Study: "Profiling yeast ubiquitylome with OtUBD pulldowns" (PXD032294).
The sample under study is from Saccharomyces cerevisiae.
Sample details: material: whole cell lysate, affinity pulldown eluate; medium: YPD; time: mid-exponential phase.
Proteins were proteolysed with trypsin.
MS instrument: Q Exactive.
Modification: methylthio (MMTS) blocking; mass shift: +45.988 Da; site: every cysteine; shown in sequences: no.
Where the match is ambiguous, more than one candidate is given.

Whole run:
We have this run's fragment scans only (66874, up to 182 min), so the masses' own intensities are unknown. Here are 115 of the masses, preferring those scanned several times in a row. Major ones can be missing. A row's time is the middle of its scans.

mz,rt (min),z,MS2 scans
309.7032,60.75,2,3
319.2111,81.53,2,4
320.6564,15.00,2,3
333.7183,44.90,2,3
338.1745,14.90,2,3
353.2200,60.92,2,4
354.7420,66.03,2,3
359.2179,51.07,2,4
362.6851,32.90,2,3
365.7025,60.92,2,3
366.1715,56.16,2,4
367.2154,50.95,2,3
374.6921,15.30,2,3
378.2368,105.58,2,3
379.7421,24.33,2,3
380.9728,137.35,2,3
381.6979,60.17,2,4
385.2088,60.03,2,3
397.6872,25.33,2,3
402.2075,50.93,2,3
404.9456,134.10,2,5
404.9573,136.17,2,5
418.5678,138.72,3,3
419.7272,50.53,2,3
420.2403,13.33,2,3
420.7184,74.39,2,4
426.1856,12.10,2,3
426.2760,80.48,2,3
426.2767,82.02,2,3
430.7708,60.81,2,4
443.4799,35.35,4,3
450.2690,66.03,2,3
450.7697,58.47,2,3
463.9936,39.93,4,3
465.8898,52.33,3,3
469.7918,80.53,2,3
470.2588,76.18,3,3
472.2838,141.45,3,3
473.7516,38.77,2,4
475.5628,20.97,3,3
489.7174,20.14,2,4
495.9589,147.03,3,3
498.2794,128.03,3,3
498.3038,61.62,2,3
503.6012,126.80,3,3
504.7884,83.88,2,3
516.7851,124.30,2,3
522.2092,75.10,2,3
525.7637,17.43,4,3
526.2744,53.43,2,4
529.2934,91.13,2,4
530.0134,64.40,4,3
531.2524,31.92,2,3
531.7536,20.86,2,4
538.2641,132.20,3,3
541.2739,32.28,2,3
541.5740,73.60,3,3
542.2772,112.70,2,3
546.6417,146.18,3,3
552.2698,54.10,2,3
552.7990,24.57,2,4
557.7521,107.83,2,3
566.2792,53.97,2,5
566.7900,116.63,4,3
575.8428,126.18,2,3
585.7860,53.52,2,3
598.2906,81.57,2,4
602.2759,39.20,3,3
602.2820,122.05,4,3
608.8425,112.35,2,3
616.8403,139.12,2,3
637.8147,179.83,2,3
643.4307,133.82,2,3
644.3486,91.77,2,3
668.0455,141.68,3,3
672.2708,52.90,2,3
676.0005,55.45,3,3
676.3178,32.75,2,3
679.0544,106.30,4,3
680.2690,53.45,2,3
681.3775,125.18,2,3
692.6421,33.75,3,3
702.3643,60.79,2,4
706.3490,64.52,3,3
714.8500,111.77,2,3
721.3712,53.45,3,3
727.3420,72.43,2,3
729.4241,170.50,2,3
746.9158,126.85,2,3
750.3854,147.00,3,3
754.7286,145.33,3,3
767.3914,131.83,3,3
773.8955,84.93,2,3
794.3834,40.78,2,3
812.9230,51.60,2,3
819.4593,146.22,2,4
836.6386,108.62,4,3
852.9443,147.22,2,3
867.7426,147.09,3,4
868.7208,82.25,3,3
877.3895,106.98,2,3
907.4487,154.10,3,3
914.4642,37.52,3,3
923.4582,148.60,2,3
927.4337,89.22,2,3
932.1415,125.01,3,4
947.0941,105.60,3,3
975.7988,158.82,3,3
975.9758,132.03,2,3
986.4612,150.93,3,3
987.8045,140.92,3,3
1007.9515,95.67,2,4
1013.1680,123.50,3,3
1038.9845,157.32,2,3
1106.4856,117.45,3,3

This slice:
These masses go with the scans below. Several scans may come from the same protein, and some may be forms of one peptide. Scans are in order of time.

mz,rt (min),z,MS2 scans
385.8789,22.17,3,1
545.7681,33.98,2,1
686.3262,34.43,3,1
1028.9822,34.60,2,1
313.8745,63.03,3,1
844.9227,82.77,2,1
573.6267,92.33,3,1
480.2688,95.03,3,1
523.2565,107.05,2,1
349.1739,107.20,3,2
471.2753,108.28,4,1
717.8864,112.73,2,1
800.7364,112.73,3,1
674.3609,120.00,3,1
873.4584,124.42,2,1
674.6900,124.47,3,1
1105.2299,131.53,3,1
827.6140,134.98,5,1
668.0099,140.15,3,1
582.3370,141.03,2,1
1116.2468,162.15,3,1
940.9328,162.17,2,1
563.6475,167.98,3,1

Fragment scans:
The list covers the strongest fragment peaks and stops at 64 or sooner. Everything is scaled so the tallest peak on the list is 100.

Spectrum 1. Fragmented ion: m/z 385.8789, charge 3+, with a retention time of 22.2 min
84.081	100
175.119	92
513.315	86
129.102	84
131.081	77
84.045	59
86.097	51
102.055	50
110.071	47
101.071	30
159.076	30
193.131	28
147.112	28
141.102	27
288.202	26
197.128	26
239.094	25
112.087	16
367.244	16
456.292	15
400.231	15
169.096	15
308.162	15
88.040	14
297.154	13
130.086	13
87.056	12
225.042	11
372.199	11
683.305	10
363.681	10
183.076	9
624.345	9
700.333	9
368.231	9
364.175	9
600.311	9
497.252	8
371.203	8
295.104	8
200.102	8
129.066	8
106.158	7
Possible peptides:
1) RKDNEGAPLR | near certain, 99%
From: Protein SAN1 (SAN1, P22470)
Fragment ions:
y_1+	175.119
y_2+	288.202
y_3++	193.131
y_4+	456.292
y_5+	513.315
b_3+	400.231
b_6+	700.333
y_3-H2O+	367.244
y_3-NH3+	368.231
y_6-H2O+	624.345
b_4-NH3+	497.252
b_6-NH3+	683.305
immonium E-H2O	84.045
immonium K-NH3	84.081
immonium L/I	86.097
immonium N	87.056
immonium D	88.040
immonium E	102.055
immonium R-NH3	112.087

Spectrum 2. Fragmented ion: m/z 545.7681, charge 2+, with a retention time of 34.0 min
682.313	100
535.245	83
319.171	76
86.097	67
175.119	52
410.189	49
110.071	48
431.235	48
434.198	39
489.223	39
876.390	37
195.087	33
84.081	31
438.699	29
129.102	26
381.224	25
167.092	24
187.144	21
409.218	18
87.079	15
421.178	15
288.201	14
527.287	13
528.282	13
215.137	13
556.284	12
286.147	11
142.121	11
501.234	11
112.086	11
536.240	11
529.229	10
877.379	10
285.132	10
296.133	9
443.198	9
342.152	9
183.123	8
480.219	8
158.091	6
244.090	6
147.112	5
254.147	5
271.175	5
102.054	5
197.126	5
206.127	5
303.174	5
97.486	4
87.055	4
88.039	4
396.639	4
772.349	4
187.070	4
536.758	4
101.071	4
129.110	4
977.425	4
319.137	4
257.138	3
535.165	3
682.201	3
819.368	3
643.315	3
Possible peptides:
1) LTGHFTN[Deamidated]GSR | near certain, 99%
From: Protein SAN1 (SAN1, P22470)
Fragment ions:
y_1+	175.119
y_3+	319.171
y_4+	434.198
y_5+	535.245
y_6+	682.313
y_7+	819.368
y_7++	410.189
y_8+	876.390
y_8++	438.699
y_9++	489.223
b_2+	215.137
b_4+	409.218
b_5+	556.284
b_7+	772.349
y_1-NH3+	158.091
y_9-H2O++	480.219
b_2-H2O+	197.126
b_3-H2O+	254.147
a_2+	187.144
a_4+	381.224
prec-H2O++	536.758
internal GH-CO	167.092
internal GH	195.087
internal HF-CO	257.138
internal HF	285.132
internal TGH	296.133
internal GHF	342.152
internal TGHF	443.198
immonium L/I	86.097
immonium H	110.071
immonium R-NH3	112.086

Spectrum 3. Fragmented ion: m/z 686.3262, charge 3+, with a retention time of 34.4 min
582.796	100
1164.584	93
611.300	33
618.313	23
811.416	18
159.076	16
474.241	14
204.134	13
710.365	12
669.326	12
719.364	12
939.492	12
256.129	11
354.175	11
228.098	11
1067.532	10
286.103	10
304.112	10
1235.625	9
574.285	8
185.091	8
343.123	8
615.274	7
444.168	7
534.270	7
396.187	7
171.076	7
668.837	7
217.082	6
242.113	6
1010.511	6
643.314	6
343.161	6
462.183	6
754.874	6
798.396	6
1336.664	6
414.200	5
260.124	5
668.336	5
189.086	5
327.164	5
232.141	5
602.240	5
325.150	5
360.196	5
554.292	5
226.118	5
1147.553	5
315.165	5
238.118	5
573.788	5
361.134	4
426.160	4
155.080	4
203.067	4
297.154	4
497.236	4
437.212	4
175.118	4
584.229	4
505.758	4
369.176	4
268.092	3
Possible peptides:
1) GTSDTSATTAPGAQTVHNQGR | near certain, 99%
From: Protein SAN1 (SAN1, P22470)
Fragment ions:
y_1+	175.118
y_2+	232.141
y_3+	360.196
y_4+	474.241
y_5+	611.300
y_6+	710.365
y_7+	811.416
y_9+	1010.511
y_9++	505.758
y_10+	1067.532
y_10++	534.270
y_11+	1164.584
y_11++	582.796
y_12+	1235.625
y_12++	618.313
y_13+	1336.664
y_13++	668.837
y_14++	719.364
y_15++	754.874
y_16++	798.396
b_2+	159.076
b_4+	361.134
b_5+	462.183
y_11-NH3+	1147.553
y_11-H2O++	573.788
y_11-NH3++	574.285
b_3-H2O+	228.098
b_4-H2O+	343.123
b_5-H2O+	444.168
b_7-H2O+	602.240
internal PG	155.080
internal TS-H2O	171.076
internal TS	189.086
internal SD	203.067
internal DT	217.082
internal APG	226.118
internal TSA-H2O	242.113
internal TSA	260.124
internal TSD-H2O	286.103
internal APGA	297.154
internal TSD	304.112
internal TAPG	327.164
internal PGAQ	354.175
internal PGAQTV	554.292

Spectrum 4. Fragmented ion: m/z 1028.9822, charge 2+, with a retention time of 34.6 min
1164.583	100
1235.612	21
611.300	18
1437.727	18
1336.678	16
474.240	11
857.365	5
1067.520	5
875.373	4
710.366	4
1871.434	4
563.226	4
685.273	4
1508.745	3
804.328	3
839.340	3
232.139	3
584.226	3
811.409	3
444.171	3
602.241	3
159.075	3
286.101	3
The same neutral mass as scan 3, at another charge and at about the same time. The peaks in common include that scan's y_4+, y_5+, y_6+, y_7+, y_10+, y_11+, y_12+ and y_13+.
Possible peptides:
1) GTSDTSATTAPGAQTVHNQGR | near certain, 99%
From: Protein SAN1 (SAN1, P22470)
Fragment ions:
y_2+	232.139
y_4+	474.240
y_5+	611.300
y_6+	710.366
y_7+	811.409
y_10+	1067.520
y_11+	1164.583
y_12+	1235.612
y_13+	1336.678
y_14+	1437.727
y_15+	1508.745
b_2+	159.075
b_5-H2O+	444.171
b_7-H2O+	602.241
b_9-H2O+	804.328
b_10-H2O+	875.373

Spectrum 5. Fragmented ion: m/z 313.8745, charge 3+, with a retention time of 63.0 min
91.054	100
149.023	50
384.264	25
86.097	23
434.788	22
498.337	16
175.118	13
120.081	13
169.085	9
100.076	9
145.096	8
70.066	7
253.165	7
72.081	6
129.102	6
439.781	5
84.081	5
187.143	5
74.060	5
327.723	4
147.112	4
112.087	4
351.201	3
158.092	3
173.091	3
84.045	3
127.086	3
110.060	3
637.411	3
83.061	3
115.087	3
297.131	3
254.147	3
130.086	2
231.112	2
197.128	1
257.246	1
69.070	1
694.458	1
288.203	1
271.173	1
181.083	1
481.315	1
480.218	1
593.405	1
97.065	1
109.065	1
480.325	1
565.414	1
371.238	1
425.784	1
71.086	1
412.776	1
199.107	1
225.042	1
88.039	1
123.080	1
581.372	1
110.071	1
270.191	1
Possible peptides:
1) ATLRPLLR | near certain, 99%
From: Heat shock protein 60, mitochondrial (HSP60, P19882)
Fragment ions:
y_1+	175.118
y_2+	288.203
y_4+	498.337
y_5++	327.723
y_6++	384.264
y_7++	434.788
b_2+	173.091
y_1-NH3+	158.092
y_2-H2O+	270.191
y_2-NH3+	271.173
y_4-H2O+	480.325
y_4-NH3+	481.315
y_5-NH3+	637.411
y_7-H2O++	425.784
a_2+	145.096
internal TLR	371.238
immonium P	70.066
immonium T	74.060
immonium L/I	86.097
immonium R-NH3	112.087

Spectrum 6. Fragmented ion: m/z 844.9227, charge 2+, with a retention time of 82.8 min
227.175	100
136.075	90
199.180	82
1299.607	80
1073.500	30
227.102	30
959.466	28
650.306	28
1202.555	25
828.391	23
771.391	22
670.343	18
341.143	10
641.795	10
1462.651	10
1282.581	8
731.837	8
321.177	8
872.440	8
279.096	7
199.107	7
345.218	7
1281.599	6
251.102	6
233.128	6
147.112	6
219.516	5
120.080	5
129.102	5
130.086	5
Possible peptides:
1) ILYPENSTTTTFSSK | near certain, 99%
From: Myosin-1 (MYO1, P08964)
Fragment ions:
y_1+	147.112
y_3+	321.177
y_6+	670.343
y_7+	771.391
y_8+	872.440
y_9+	959.466
y_10+	1073.500
y_11+	1202.555
y_12+	1299.607
y_12++	650.306
y_13+	1462.651
y_13++	731.837
b_2+	227.175
y_1-H2O+	129.102
y_1-NH3+	130.086
y_12-H2O+	1281.599
y_12-NH3+	1282.581
y_12-NH3++	641.795
a_2+	199.180
internal PE-CO	199.107
internal PE	227.102
internal PEN	341.143
immonium F	120.080
immonium Y	136.075

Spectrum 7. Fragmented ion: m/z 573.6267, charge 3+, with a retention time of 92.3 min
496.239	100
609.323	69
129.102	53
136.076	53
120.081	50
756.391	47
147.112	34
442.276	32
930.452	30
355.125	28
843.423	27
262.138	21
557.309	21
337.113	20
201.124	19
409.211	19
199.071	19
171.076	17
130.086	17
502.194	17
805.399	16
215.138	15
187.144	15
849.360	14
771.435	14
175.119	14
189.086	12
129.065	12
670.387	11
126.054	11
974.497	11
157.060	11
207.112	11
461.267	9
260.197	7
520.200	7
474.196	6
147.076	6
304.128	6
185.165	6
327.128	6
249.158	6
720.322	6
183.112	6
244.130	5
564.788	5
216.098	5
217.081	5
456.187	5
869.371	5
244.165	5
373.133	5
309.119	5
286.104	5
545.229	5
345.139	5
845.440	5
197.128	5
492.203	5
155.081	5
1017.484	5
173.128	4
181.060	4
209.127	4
Possible peptides:
1) KTDPDYEVTIDGPLR | near certain, 99%
From: Bifunctional protein RIB2 (RIB2, Q12362)
Fragment ions:
y_1+	175.119
y_4+	442.276
y_5+	557.309
y_6+	670.387
y_7+	771.435
b_6+	720.322
b_7+	849.360
immonium Y	136.076
Likely co-fragmented peptide: ESSSFISFDK (2+, m/z 573.77): y_1+ 147.112, b_2+ 217.081, y_2+ 262.138, y_4+ 496.239, y_5+ 609.323, y_6+ 756.391, y_7+ 843.423, y_8+ 930.452, y_9+ 1017.484

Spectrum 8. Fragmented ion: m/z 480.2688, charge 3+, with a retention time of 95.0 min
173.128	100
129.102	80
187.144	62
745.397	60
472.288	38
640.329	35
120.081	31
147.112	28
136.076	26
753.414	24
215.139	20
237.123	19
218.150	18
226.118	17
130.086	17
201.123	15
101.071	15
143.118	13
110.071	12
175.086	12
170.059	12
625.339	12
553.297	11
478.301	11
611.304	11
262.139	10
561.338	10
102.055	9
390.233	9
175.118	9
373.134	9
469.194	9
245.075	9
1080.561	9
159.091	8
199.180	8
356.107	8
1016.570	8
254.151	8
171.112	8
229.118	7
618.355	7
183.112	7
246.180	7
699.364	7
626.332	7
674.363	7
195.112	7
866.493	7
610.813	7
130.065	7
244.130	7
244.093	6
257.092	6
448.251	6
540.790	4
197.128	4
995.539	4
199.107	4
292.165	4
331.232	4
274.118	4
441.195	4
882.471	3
Possible peptides:
1) LDKPTSGLM[Oxidation]FLAK picked at isotope +2 | near certain, 99%
From: Bifunctional protein RIB2 (RIB2, Q12362)
Fragment ions:
y_1+	147.112
y_2+	218.150
y_3+	331.232
y_4+	478.301
y_5+	625.339
y_8+	882.471
y_10+	1080.561
y_10++	540.790
b_2+	229.118
b_7+	699.364
y_1-H2O+	129.102
y_1-NH3+	130.086
y_5-CH4SO+	561.338
y_10-CH4SO+	1016.570
a_2+	201.123
immonium F	120.081

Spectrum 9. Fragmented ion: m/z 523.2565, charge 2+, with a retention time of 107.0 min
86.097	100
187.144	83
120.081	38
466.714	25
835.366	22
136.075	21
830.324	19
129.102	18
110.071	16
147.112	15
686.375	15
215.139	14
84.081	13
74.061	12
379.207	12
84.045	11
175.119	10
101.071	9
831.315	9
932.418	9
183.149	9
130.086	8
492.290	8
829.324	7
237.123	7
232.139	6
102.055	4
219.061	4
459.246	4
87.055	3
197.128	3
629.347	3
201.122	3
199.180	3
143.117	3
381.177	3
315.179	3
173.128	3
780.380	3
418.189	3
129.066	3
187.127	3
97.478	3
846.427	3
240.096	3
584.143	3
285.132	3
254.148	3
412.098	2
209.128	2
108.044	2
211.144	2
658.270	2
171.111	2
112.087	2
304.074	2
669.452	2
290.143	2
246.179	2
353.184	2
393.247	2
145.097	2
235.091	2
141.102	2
Possible peptides:
1) LPCGHIFGR | near certain, 99%
From: Protein SAN1 (SAN1, P22470)
Fragment ions:
y_1+	175.119
y_2+	232.139
y_3+	379.207
y_4+	492.290
y_5+	629.347
y_5++	315.179
y_6+	686.375
y_7+	835.366
y_7++	418.189
y_8+	932.418
y_8++	466.714
b_2+	211.144
a_2+	183.149
immonium L/I	86.097
immonium H	110.071
immonium R-NH3	112.087
immonium F	120.081

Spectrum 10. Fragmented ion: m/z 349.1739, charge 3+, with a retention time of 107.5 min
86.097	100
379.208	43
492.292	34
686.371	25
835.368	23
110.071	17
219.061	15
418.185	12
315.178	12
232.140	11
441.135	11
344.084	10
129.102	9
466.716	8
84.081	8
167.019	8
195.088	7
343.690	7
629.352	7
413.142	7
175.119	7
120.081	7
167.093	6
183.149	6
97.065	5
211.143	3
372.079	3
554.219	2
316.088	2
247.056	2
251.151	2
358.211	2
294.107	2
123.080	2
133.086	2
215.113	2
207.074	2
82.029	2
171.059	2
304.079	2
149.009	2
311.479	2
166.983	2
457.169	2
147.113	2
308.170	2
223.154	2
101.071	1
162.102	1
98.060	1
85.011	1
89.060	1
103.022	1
Same neutral mass as scan 9, at another charge and at about the same time. Shared peaks include scan 9's y_3+, y_4+, y_5+, y_5++, y_6+, y_7+, y_7++ and y_8++.
Possible peptides:
1) LPCGHIFGR | near certain, 99%
From: Protein SAN1 (SAN1, P22470)
Fragment ions:
y_1+	175.119
y_2+	232.140
y_3+	379.208
y_4+	492.292
y_5+	629.352
y_5++	315.178
y_6+	686.371
y_6++	343.690
y_7+	835.368
y_7++	418.185
y_8++	466.716
y_8+++	311.479
b_2+	211.143
b_5+	554.219
y_2-NH3+	215.113
a_2+	183.149
internal GH-CO	167.093
internal GH	195.088
internal PC-CO	219.061
internal HI-CO	223.154
internal PC	247.056
internal HI	251.151
internal PCG	304.079
internal GHI	308.170
internal CGH	344.084
internal PCGH	441.135
internal CGHI	457.169
immonium L/I	86.097
immonium H	110.071
immonium F	120.081

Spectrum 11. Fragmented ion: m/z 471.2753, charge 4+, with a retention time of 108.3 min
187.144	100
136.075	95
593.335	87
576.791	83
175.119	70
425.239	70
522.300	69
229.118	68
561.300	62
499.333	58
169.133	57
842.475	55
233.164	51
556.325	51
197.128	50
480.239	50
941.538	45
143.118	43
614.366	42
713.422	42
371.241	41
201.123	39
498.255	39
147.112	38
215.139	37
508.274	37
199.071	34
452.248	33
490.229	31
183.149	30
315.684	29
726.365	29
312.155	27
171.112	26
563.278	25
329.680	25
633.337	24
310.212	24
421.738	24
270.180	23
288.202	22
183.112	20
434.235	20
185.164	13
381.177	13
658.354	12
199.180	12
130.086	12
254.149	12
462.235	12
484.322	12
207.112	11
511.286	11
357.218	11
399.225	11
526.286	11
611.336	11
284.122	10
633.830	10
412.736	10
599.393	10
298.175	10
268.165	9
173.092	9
Possible peptides:
1) VKGEFPIGIVEVDKPVR | near certain, 99%
From: Bifunctional protein RIB2 (RIB2, Q12362)
Fragment ions:
y_1+	175.119
y_3+	371.241
y_4+	499.333
y_5+	614.366
y_6+	713.422
y_6++	357.218
y_7+	842.475
y_7++	421.738
y_10++	556.325
b_5+	561.300
b_6+	658.354
b_6++	329.680
b_9+	941.538
y_7-H2O++	412.736
b_3-NH3+	268.165
internal GIV	270.180
internal GIVE	399.225
internal KGEF	462.235

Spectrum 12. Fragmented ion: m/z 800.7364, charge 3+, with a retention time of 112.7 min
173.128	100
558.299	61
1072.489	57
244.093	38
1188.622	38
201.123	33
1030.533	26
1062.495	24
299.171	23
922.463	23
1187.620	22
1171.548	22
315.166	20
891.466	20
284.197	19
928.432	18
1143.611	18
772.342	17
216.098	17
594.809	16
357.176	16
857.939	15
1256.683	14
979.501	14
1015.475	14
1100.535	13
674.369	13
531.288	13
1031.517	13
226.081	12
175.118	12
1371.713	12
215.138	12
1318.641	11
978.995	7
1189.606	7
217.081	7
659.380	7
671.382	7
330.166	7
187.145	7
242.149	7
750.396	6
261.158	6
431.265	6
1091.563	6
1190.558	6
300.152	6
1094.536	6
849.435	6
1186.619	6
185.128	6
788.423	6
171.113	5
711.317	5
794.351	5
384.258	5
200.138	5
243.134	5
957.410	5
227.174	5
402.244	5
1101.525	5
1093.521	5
Possible peptides:
1) TVNELENTQDLLNQEKENLR | near certain, 99%
From: Myosin-1 (MYO1, P08964)
Fragment ions:
y_1+	175.118
y_3+	402.244
y_4+	531.288
y_5+	659.380
y_6+	788.423
y_8+	1030.533
y_9+	1143.611
y_10+	1256.683
y_11+	1371.713
y_12++	750.396
y_14++	857.939
y_15++	922.463
y_16++	978.995
y_18++	1100.535
b_2+	201.123
b_3+	315.166
y_14-NH3++	849.435
a_2+	173.128
internal NEL	357.176
y_16++ M+1	979.501

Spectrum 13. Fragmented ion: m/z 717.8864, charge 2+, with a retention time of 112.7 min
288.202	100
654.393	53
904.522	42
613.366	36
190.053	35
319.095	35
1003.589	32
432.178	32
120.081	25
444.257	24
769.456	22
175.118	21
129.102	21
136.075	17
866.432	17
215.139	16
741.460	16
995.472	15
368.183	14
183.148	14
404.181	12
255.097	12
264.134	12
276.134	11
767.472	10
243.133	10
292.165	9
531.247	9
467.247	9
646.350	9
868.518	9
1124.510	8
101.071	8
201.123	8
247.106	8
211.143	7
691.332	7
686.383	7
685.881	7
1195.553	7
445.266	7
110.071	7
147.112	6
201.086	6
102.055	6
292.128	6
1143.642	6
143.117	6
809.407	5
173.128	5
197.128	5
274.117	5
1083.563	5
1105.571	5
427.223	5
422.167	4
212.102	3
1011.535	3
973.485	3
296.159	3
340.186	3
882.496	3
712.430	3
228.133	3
Possible peptides:
1) [Acetyl]-M[Oxidation]EIVYKPLDIR | near certain, 99%
From: N-alpha-acetyltransferase 30 (MAK3, Q03503)
Fragment ions:
y_1+	175.118
y_2+	288.202
y_5+	613.366
y_6+	741.460
y_7+	904.522
y_8+	1003.589
b_1+	190.053
b_2+	319.095
b_3+	432.178
b_4+	531.247
b_2-CH4SO+	255.097
b_3-CH4SO+	368.183
b_4-CH4SO+	467.247
b_9-CH4SO+	1083.563
a_3+	404.181
prec-CH4SO++	685.881
internal PL-CO	183.148
internal PL	211.143
internal EI-CO	215.139
internal EI	243.133
internal YK	292.165
immonium E	102.055
immonium Y	136.075
prec-CH4SO++ M+1	686.383

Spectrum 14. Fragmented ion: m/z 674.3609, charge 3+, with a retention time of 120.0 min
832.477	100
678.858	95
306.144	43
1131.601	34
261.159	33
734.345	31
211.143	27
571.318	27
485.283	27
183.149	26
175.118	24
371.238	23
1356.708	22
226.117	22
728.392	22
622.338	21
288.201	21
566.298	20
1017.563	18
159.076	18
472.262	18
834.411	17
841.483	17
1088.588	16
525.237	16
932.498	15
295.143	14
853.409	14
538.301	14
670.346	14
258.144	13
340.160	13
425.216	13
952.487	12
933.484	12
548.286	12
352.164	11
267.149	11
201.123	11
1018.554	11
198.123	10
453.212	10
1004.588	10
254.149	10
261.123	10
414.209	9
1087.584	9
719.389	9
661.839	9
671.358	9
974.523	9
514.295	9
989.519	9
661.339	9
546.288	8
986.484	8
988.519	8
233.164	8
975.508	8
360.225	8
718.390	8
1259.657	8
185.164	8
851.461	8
Possible peptides:
1) TGFFLVPQNGQPLHNPVR | near certain, 99%
From: Protein SAN1 (SAN1, P22470)
Fragment ions:
y_1+	175.118
y_3+	371.238
y_4+	485.283
y_5+	622.338
y_7+	832.477
y_9+	1017.563
y_10+	1131.601
y_11+	1259.657
y_12+	1356.708
y_12++	678.858
y_13++	728.392
b_2+	159.076
b_3+	306.144
b_4+	453.212
b_5+	566.298
y_8-NH3++	472.262
y_12-NH3++	670.346
b_5-H2O+	548.286
a_4+	425.216
a_5+	538.301
internal PL-CO	183.149
internal PQ-CO	198.123
internal PL	211.143
internal PQ	226.117
internal FL-CO	233.164
internal FL	261.159
internal FF-CO	267.149
internal FF	295.143
internal PQN	340.160
internal GFF	352.164
internal FLV	360.225
internal PQNGQ	525.237

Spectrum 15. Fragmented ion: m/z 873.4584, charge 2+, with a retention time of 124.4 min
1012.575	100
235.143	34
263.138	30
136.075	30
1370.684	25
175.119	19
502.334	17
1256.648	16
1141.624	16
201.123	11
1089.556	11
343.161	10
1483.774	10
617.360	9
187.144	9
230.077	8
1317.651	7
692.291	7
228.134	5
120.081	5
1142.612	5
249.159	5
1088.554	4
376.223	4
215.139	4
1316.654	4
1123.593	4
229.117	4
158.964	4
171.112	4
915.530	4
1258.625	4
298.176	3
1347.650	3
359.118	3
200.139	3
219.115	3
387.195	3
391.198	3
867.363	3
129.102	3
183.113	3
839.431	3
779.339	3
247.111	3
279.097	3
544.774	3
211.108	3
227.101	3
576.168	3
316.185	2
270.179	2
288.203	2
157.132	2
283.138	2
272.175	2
Possible peptides:
1) VYLNDEPANLDTIIR | near certain, 99%
From: Bifunctional protein RIB2 (RIB2, Q12362)
Fragment ions:
y_1+	175.119
y_2+	288.203
y_4+	502.334
y_5+	617.360
y_8+	915.530
y_9+	1012.575
y_10+	1141.624
y_11+	1256.648
y_12+	1370.684
y_13+	1483.774
b_2+	263.138
b_3+	376.223
y_10-H2O+	1123.593
a_2+	235.143
internal TI-CO	187.144
internal LN-CO	200.139
internal LD-CO	201.123
internal TI	215.139
internal EP	227.101
internal LN	228.134
internal LD	229.117
internal ND	230.077
internal PAN	283.138
internal LND	343.161
internal NDE	359.118
internal YLN	391.198
immonium Y	136.075

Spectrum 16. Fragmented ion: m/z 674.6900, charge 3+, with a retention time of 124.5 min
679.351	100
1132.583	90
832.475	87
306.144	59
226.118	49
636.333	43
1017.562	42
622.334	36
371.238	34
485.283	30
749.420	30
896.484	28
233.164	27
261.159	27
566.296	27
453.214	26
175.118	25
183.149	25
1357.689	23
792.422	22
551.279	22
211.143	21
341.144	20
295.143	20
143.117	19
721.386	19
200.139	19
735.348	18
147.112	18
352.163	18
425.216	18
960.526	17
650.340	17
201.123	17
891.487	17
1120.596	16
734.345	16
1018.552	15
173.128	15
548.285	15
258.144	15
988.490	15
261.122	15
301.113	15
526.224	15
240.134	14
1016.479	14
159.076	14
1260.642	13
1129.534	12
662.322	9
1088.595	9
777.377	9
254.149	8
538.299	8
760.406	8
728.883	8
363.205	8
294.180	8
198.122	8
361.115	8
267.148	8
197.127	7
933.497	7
Compared with scan 14, this peptide measures about 0.99 Da heavier. Recurring here: that scan's b_4+, b_5+, y_1+, y_3+, y_4+, y_5+, y_7+ and y_9+. Moved by the same mass, divided by the ion's charge: scan 14's y_10+ to 1132.583, y_11+ to 1260.642, y_12+ to 1357.689, y_12++ to 679.351, y_13++ to 728.883.
Possible peptides:
1) TGFFLVPQN[Deamidated]GQPLHNPVR | near certain, 98%
From: Protein SAN1 (SAN1, P22470)
Fragment ions:
y_1+	175.118
y_3+	371.238
y_4+	485.283
y_5+	622.334
y_7+	832.475
y_8+	960.526
y_9+	1017.562
y_10+	1132.583
y_11+	1260.642
y_12+	1357.689
y_12++	679.351
y_13++	728.883
b_2+	159.076
b_3+	306.144
b_4+	453.214
b_5+	566.296
b_5-H2O+	548.285
a_4+	425.216
a_5+	538.299
internal PL-CO	183.149
internal VP	197.127
internal PQ-CO	198.122
internal PL	211.143
internal PQ	226.118
internal FL-CO	233.164
internal FL	261.159
internal FF-CO	267.148
internal FF	295.143
internal QN[Deamidated]G	301.113
internal PQN[Deamidated]	341.144
internal GFF	352.163
internal PQN[Deamidated]GQ	526.224

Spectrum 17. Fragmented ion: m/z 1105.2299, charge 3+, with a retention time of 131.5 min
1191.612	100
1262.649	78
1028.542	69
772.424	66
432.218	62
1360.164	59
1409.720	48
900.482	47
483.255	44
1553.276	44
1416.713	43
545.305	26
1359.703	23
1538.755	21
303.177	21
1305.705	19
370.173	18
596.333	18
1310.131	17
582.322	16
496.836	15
Possible peptides:
1) IPGSQIVIERDPINNEEFAYQQNLIEQR | near certain, 99%
From: Syntaxin PEP12 (PEP12, P32854)
Fragment ions:
y_2+	303.177
y_3+	432.218
y_4+	545.305
y_6+	772.424
y_7+	900.482
y_8+	1028.542
y_9+	1191.612
y_10+	1262.649
y_11+	1409.720
y_12+	1538.755
y_21++	1310.131
y_22++	1359.703
b_5+	483.255
b_6+	596.333
b_12+	1305.705
internal PGSQ	370.173
internal PGSQIV	582.322

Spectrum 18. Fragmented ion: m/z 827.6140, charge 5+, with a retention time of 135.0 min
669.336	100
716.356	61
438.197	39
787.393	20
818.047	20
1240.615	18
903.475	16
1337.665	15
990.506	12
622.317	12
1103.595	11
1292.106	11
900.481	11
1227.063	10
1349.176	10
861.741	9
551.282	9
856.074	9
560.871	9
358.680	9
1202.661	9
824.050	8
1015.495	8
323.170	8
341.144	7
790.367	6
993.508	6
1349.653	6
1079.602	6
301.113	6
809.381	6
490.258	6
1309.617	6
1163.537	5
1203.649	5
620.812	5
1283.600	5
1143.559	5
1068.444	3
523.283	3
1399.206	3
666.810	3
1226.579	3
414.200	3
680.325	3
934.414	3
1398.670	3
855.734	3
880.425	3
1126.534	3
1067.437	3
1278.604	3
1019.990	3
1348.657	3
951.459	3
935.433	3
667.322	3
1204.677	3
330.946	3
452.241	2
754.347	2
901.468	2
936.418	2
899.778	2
Possible peptides: unknown

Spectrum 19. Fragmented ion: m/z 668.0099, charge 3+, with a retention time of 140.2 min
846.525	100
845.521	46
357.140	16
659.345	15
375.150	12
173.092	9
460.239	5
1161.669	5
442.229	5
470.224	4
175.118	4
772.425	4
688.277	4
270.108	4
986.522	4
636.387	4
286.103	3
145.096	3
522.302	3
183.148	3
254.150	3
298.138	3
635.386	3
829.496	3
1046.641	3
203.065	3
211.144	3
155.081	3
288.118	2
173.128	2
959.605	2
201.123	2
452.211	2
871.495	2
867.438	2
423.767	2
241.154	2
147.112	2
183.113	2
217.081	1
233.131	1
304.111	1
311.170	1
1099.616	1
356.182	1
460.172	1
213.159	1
Possible peptides:
1) VTATAPGCGVIDVLPNSVSR | very likely, 90%
From: Phosphatidylinositol 4-kinase STT4 (STT4, P37297)
Fragment ions:
y_1+	175.118
y_6+	659.345
y_7+	772.425
y_8+	871.495
y_9+	986.522
y_10+	1099.616
b_2+	201.123
b_2-H2O+	183.113
b_3-H2O+	254.150
a_2+	173.128
Likely co-fragmented peptide: ATDSIPIIFTVR (2+, m/z 666.88): b_2+ 173.092, b_3+ 288.118, b_4+ 375.150, y_4+ 522.302, y_5+ 635.386, y_7+ 845.521

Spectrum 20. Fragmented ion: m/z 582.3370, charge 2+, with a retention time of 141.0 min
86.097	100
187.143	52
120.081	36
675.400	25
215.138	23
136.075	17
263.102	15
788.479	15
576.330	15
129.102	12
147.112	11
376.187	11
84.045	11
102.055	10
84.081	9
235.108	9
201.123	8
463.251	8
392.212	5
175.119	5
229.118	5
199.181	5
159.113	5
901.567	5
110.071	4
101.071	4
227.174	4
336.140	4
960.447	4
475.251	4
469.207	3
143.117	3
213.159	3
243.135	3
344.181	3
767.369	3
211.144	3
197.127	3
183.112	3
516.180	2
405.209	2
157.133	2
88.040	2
Possible peptides:
1) FDILVLATGSK | near certain, 99%
From: Apoptosis-inducing factor 1 (AIF1, P52923)
Fragment ions:
y_1+	147.112
y_4+	392.212
y_5+	463.251
y_6+	576.330
y_7+	675.400
y_8+	788.479
y_9+	901.567
b_2+	263.102
b_3+	376.187
y_1-H2O+	129.102
a_2+	235.108
internal IL-CO	199.181
internal DI-CO	201.123
internal LV	213.159
internal IL	227.174
internal DI	229.118
immonium K-NH3	84.081
immonium L/I	86.097
immonium D	88.040
immonium F	120.081

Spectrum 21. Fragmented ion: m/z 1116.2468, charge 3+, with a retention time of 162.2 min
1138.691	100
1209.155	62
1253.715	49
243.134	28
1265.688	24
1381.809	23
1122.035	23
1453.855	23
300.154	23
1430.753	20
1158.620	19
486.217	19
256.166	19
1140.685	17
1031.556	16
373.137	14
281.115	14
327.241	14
Possible peptides:
1) IEGADSNELTSDIVEATFAKDPTLAINLLQR picked at isotope +2 | toss-up, 55%
From: Phosphatidylinositol 4-kinase STT4 (STT4, P37297), if the peptide is right
Fragment ions:
y_10+	1138.691
y_11+	1253.715
y_12+	1381.809
b_2+	243.134
b_3+	300.154
b_5+	486.217
internal EGAD	373.137

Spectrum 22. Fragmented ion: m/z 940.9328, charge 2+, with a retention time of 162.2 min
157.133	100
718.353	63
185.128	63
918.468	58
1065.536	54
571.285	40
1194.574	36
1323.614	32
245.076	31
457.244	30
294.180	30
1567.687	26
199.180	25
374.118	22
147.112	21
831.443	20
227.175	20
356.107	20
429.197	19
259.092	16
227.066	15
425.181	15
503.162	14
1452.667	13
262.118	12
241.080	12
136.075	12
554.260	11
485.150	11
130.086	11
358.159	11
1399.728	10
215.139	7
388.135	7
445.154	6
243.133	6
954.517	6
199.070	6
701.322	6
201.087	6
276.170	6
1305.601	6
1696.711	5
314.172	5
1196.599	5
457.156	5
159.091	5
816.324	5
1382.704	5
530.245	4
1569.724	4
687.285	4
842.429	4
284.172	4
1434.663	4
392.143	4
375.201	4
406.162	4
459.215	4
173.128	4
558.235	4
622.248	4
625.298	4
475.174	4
Possible peptides:
1) ALEDEEEFSIFNYFK | near certain, 99%
From: DNA-directed RNA polymerase III subunit RPC6 (RPC34, P32910)
Fragment ions:
y_1+	147.112
y_2+	294.180
y_3+	457.244
y_4+	571.285
y_5+	718.353
y_6+	831.443
y_7+	918.468
y_8+	1065.536
y_9+	1194.574
y_10+	1323.614
y_11+	1452.667
y_12+	1567.687
b_2+	185.128
b_3+	314.172
b_4+	429.197
b_5+	558.235
b_6+	687.285
b_7+	816.324
y_1-NH3+	130.086
y_2-H2O+	276.170
y_4-NH3+	554.260
y_5-NH3+	701.322
y_10-H2O+	1305.601
y_11-H2O+	1434.663
a_2+	157.133
a_5+	530.245
internal LE-CO	215.139
internal ED-H2O	227.066
internal EE-H2O	241.080
internal LE	243.133
internal ED	245.076
internal EE	259.092
internal FN	262.118
internal EDE-H2O	356.107
internal LED	358.159
internal EDE	374.118
internal IFN	375.201
internal EEE	388.135
internal EEF	406.162
internal FNY	425.181
internal EDEE	503.162
immonium Y	136.075

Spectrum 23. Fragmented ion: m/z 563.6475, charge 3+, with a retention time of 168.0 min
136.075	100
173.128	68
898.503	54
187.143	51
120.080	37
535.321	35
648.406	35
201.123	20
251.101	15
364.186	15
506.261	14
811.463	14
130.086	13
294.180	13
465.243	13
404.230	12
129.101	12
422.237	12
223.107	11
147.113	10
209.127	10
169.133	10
Possible peptides:
1) SLAGYSVISYLLQFK | near certain, 99%
From: Phosphatidylinositol 4-kinase STT4 (STT4, P37297)
Fragment ions:
y_1+	147.113
y_2+	294.180
y_3+	422.237
y_4+	535.321
y_5+	648.406
y_6+	811.463
y_7+	898.503
b_2+	201.123
y_1-H2O+	129.101
y_1-NH3+	130.086
y_3-H2O+	404.230
a_2+	173.128
internal YS-CO	223.107
internal YS	251.101
internal ISY	364.186
immonium F	120.080
immonium Y	136.075

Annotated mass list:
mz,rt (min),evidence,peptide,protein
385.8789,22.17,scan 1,RKDNEGAPLR,SAN1
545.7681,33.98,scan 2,LTGHFTN[Deamidated]GSR,SAN1
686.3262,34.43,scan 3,GTSDTSATTAPGAQTVHNQGR,SAN1
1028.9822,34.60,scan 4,GTSDTSATTAPGAQTVHNQGR,SAN1
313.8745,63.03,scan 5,ATLRPLLR,HSP60
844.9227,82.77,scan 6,ILYPENSTTTTFSSK,MYO1
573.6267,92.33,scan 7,KTDPDYEVTIDGPLR,RIB2
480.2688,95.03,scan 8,LDKPTSGLM[Oxidation]FLAK picked at isotope +2,RIB2
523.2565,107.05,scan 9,LPCGHIFGR,SAN1
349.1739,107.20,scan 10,LPCGHIFGR,SAN1
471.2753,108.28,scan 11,VKGEFPIGIVEVDKPVR,RIB2
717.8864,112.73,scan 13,[Acetyl]-M[Oxidation]EIVYKPLDIR,MAK3
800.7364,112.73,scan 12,TVNELENTQDLLNQEKENLR,MYO1
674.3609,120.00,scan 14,TGFFLVPQNGQPLHNPVR,SAN1
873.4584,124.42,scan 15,VYLNDEPANLDTIIR,RIB2
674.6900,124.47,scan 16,TGFFLVPQN[Deamidated]GQPLHNPVR,SAN1
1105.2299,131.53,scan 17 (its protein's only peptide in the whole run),IPGSQIVIERDPINNEEFAYQQNLIEQR,PEP12 (rests on one peptide)
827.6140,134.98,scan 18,unlabelled,-
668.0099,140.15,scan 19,VTATAPGCGVIDVLPNSVSR,STT4
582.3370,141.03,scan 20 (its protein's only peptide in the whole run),FDILVLATGSK,AIF1 (rests on one peptide)
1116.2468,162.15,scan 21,IEGADSNELTSDIVEATFAKDPTLAINLLQR picked at isotope +2 (uncertain),"STT4, if the peptide is right"
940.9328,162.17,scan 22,ALEDEEEFSIFNYFK,RPC34
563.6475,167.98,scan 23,SLAGYSVISYLLQFK,STT4

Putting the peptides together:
- Scans 1, 2, 3, 4, 9, 10, 14 and 16: 5 peptides of Protein SAN1 (SAN1, P22470). These scans cover residues 199-208, 255-263, 355-372, 471-491 and 512-521 of its 610 residues.
- Scans 6 and 12: 2 peptides of Myosin-1 (MYO1, P08964). These scans cover residues 732-746 and 894-913 of its 1928 residues.
- Scans 7, 8, 11 and 15: 4 peptides of Bifunctional protein RIB2 (RIB2, Q12362). These scans cover residues 65-79, 126-140, 210-222 and 247-263 of its 591 residues.
- Scans 19 and 23: 2 peptides of Phosphatidylinositol 4-kinase STT4 (STT4, P37297). These scans cover residues 1683-1702 and 1739-1753 of its 1900 residues. Scan 21 may belong here too.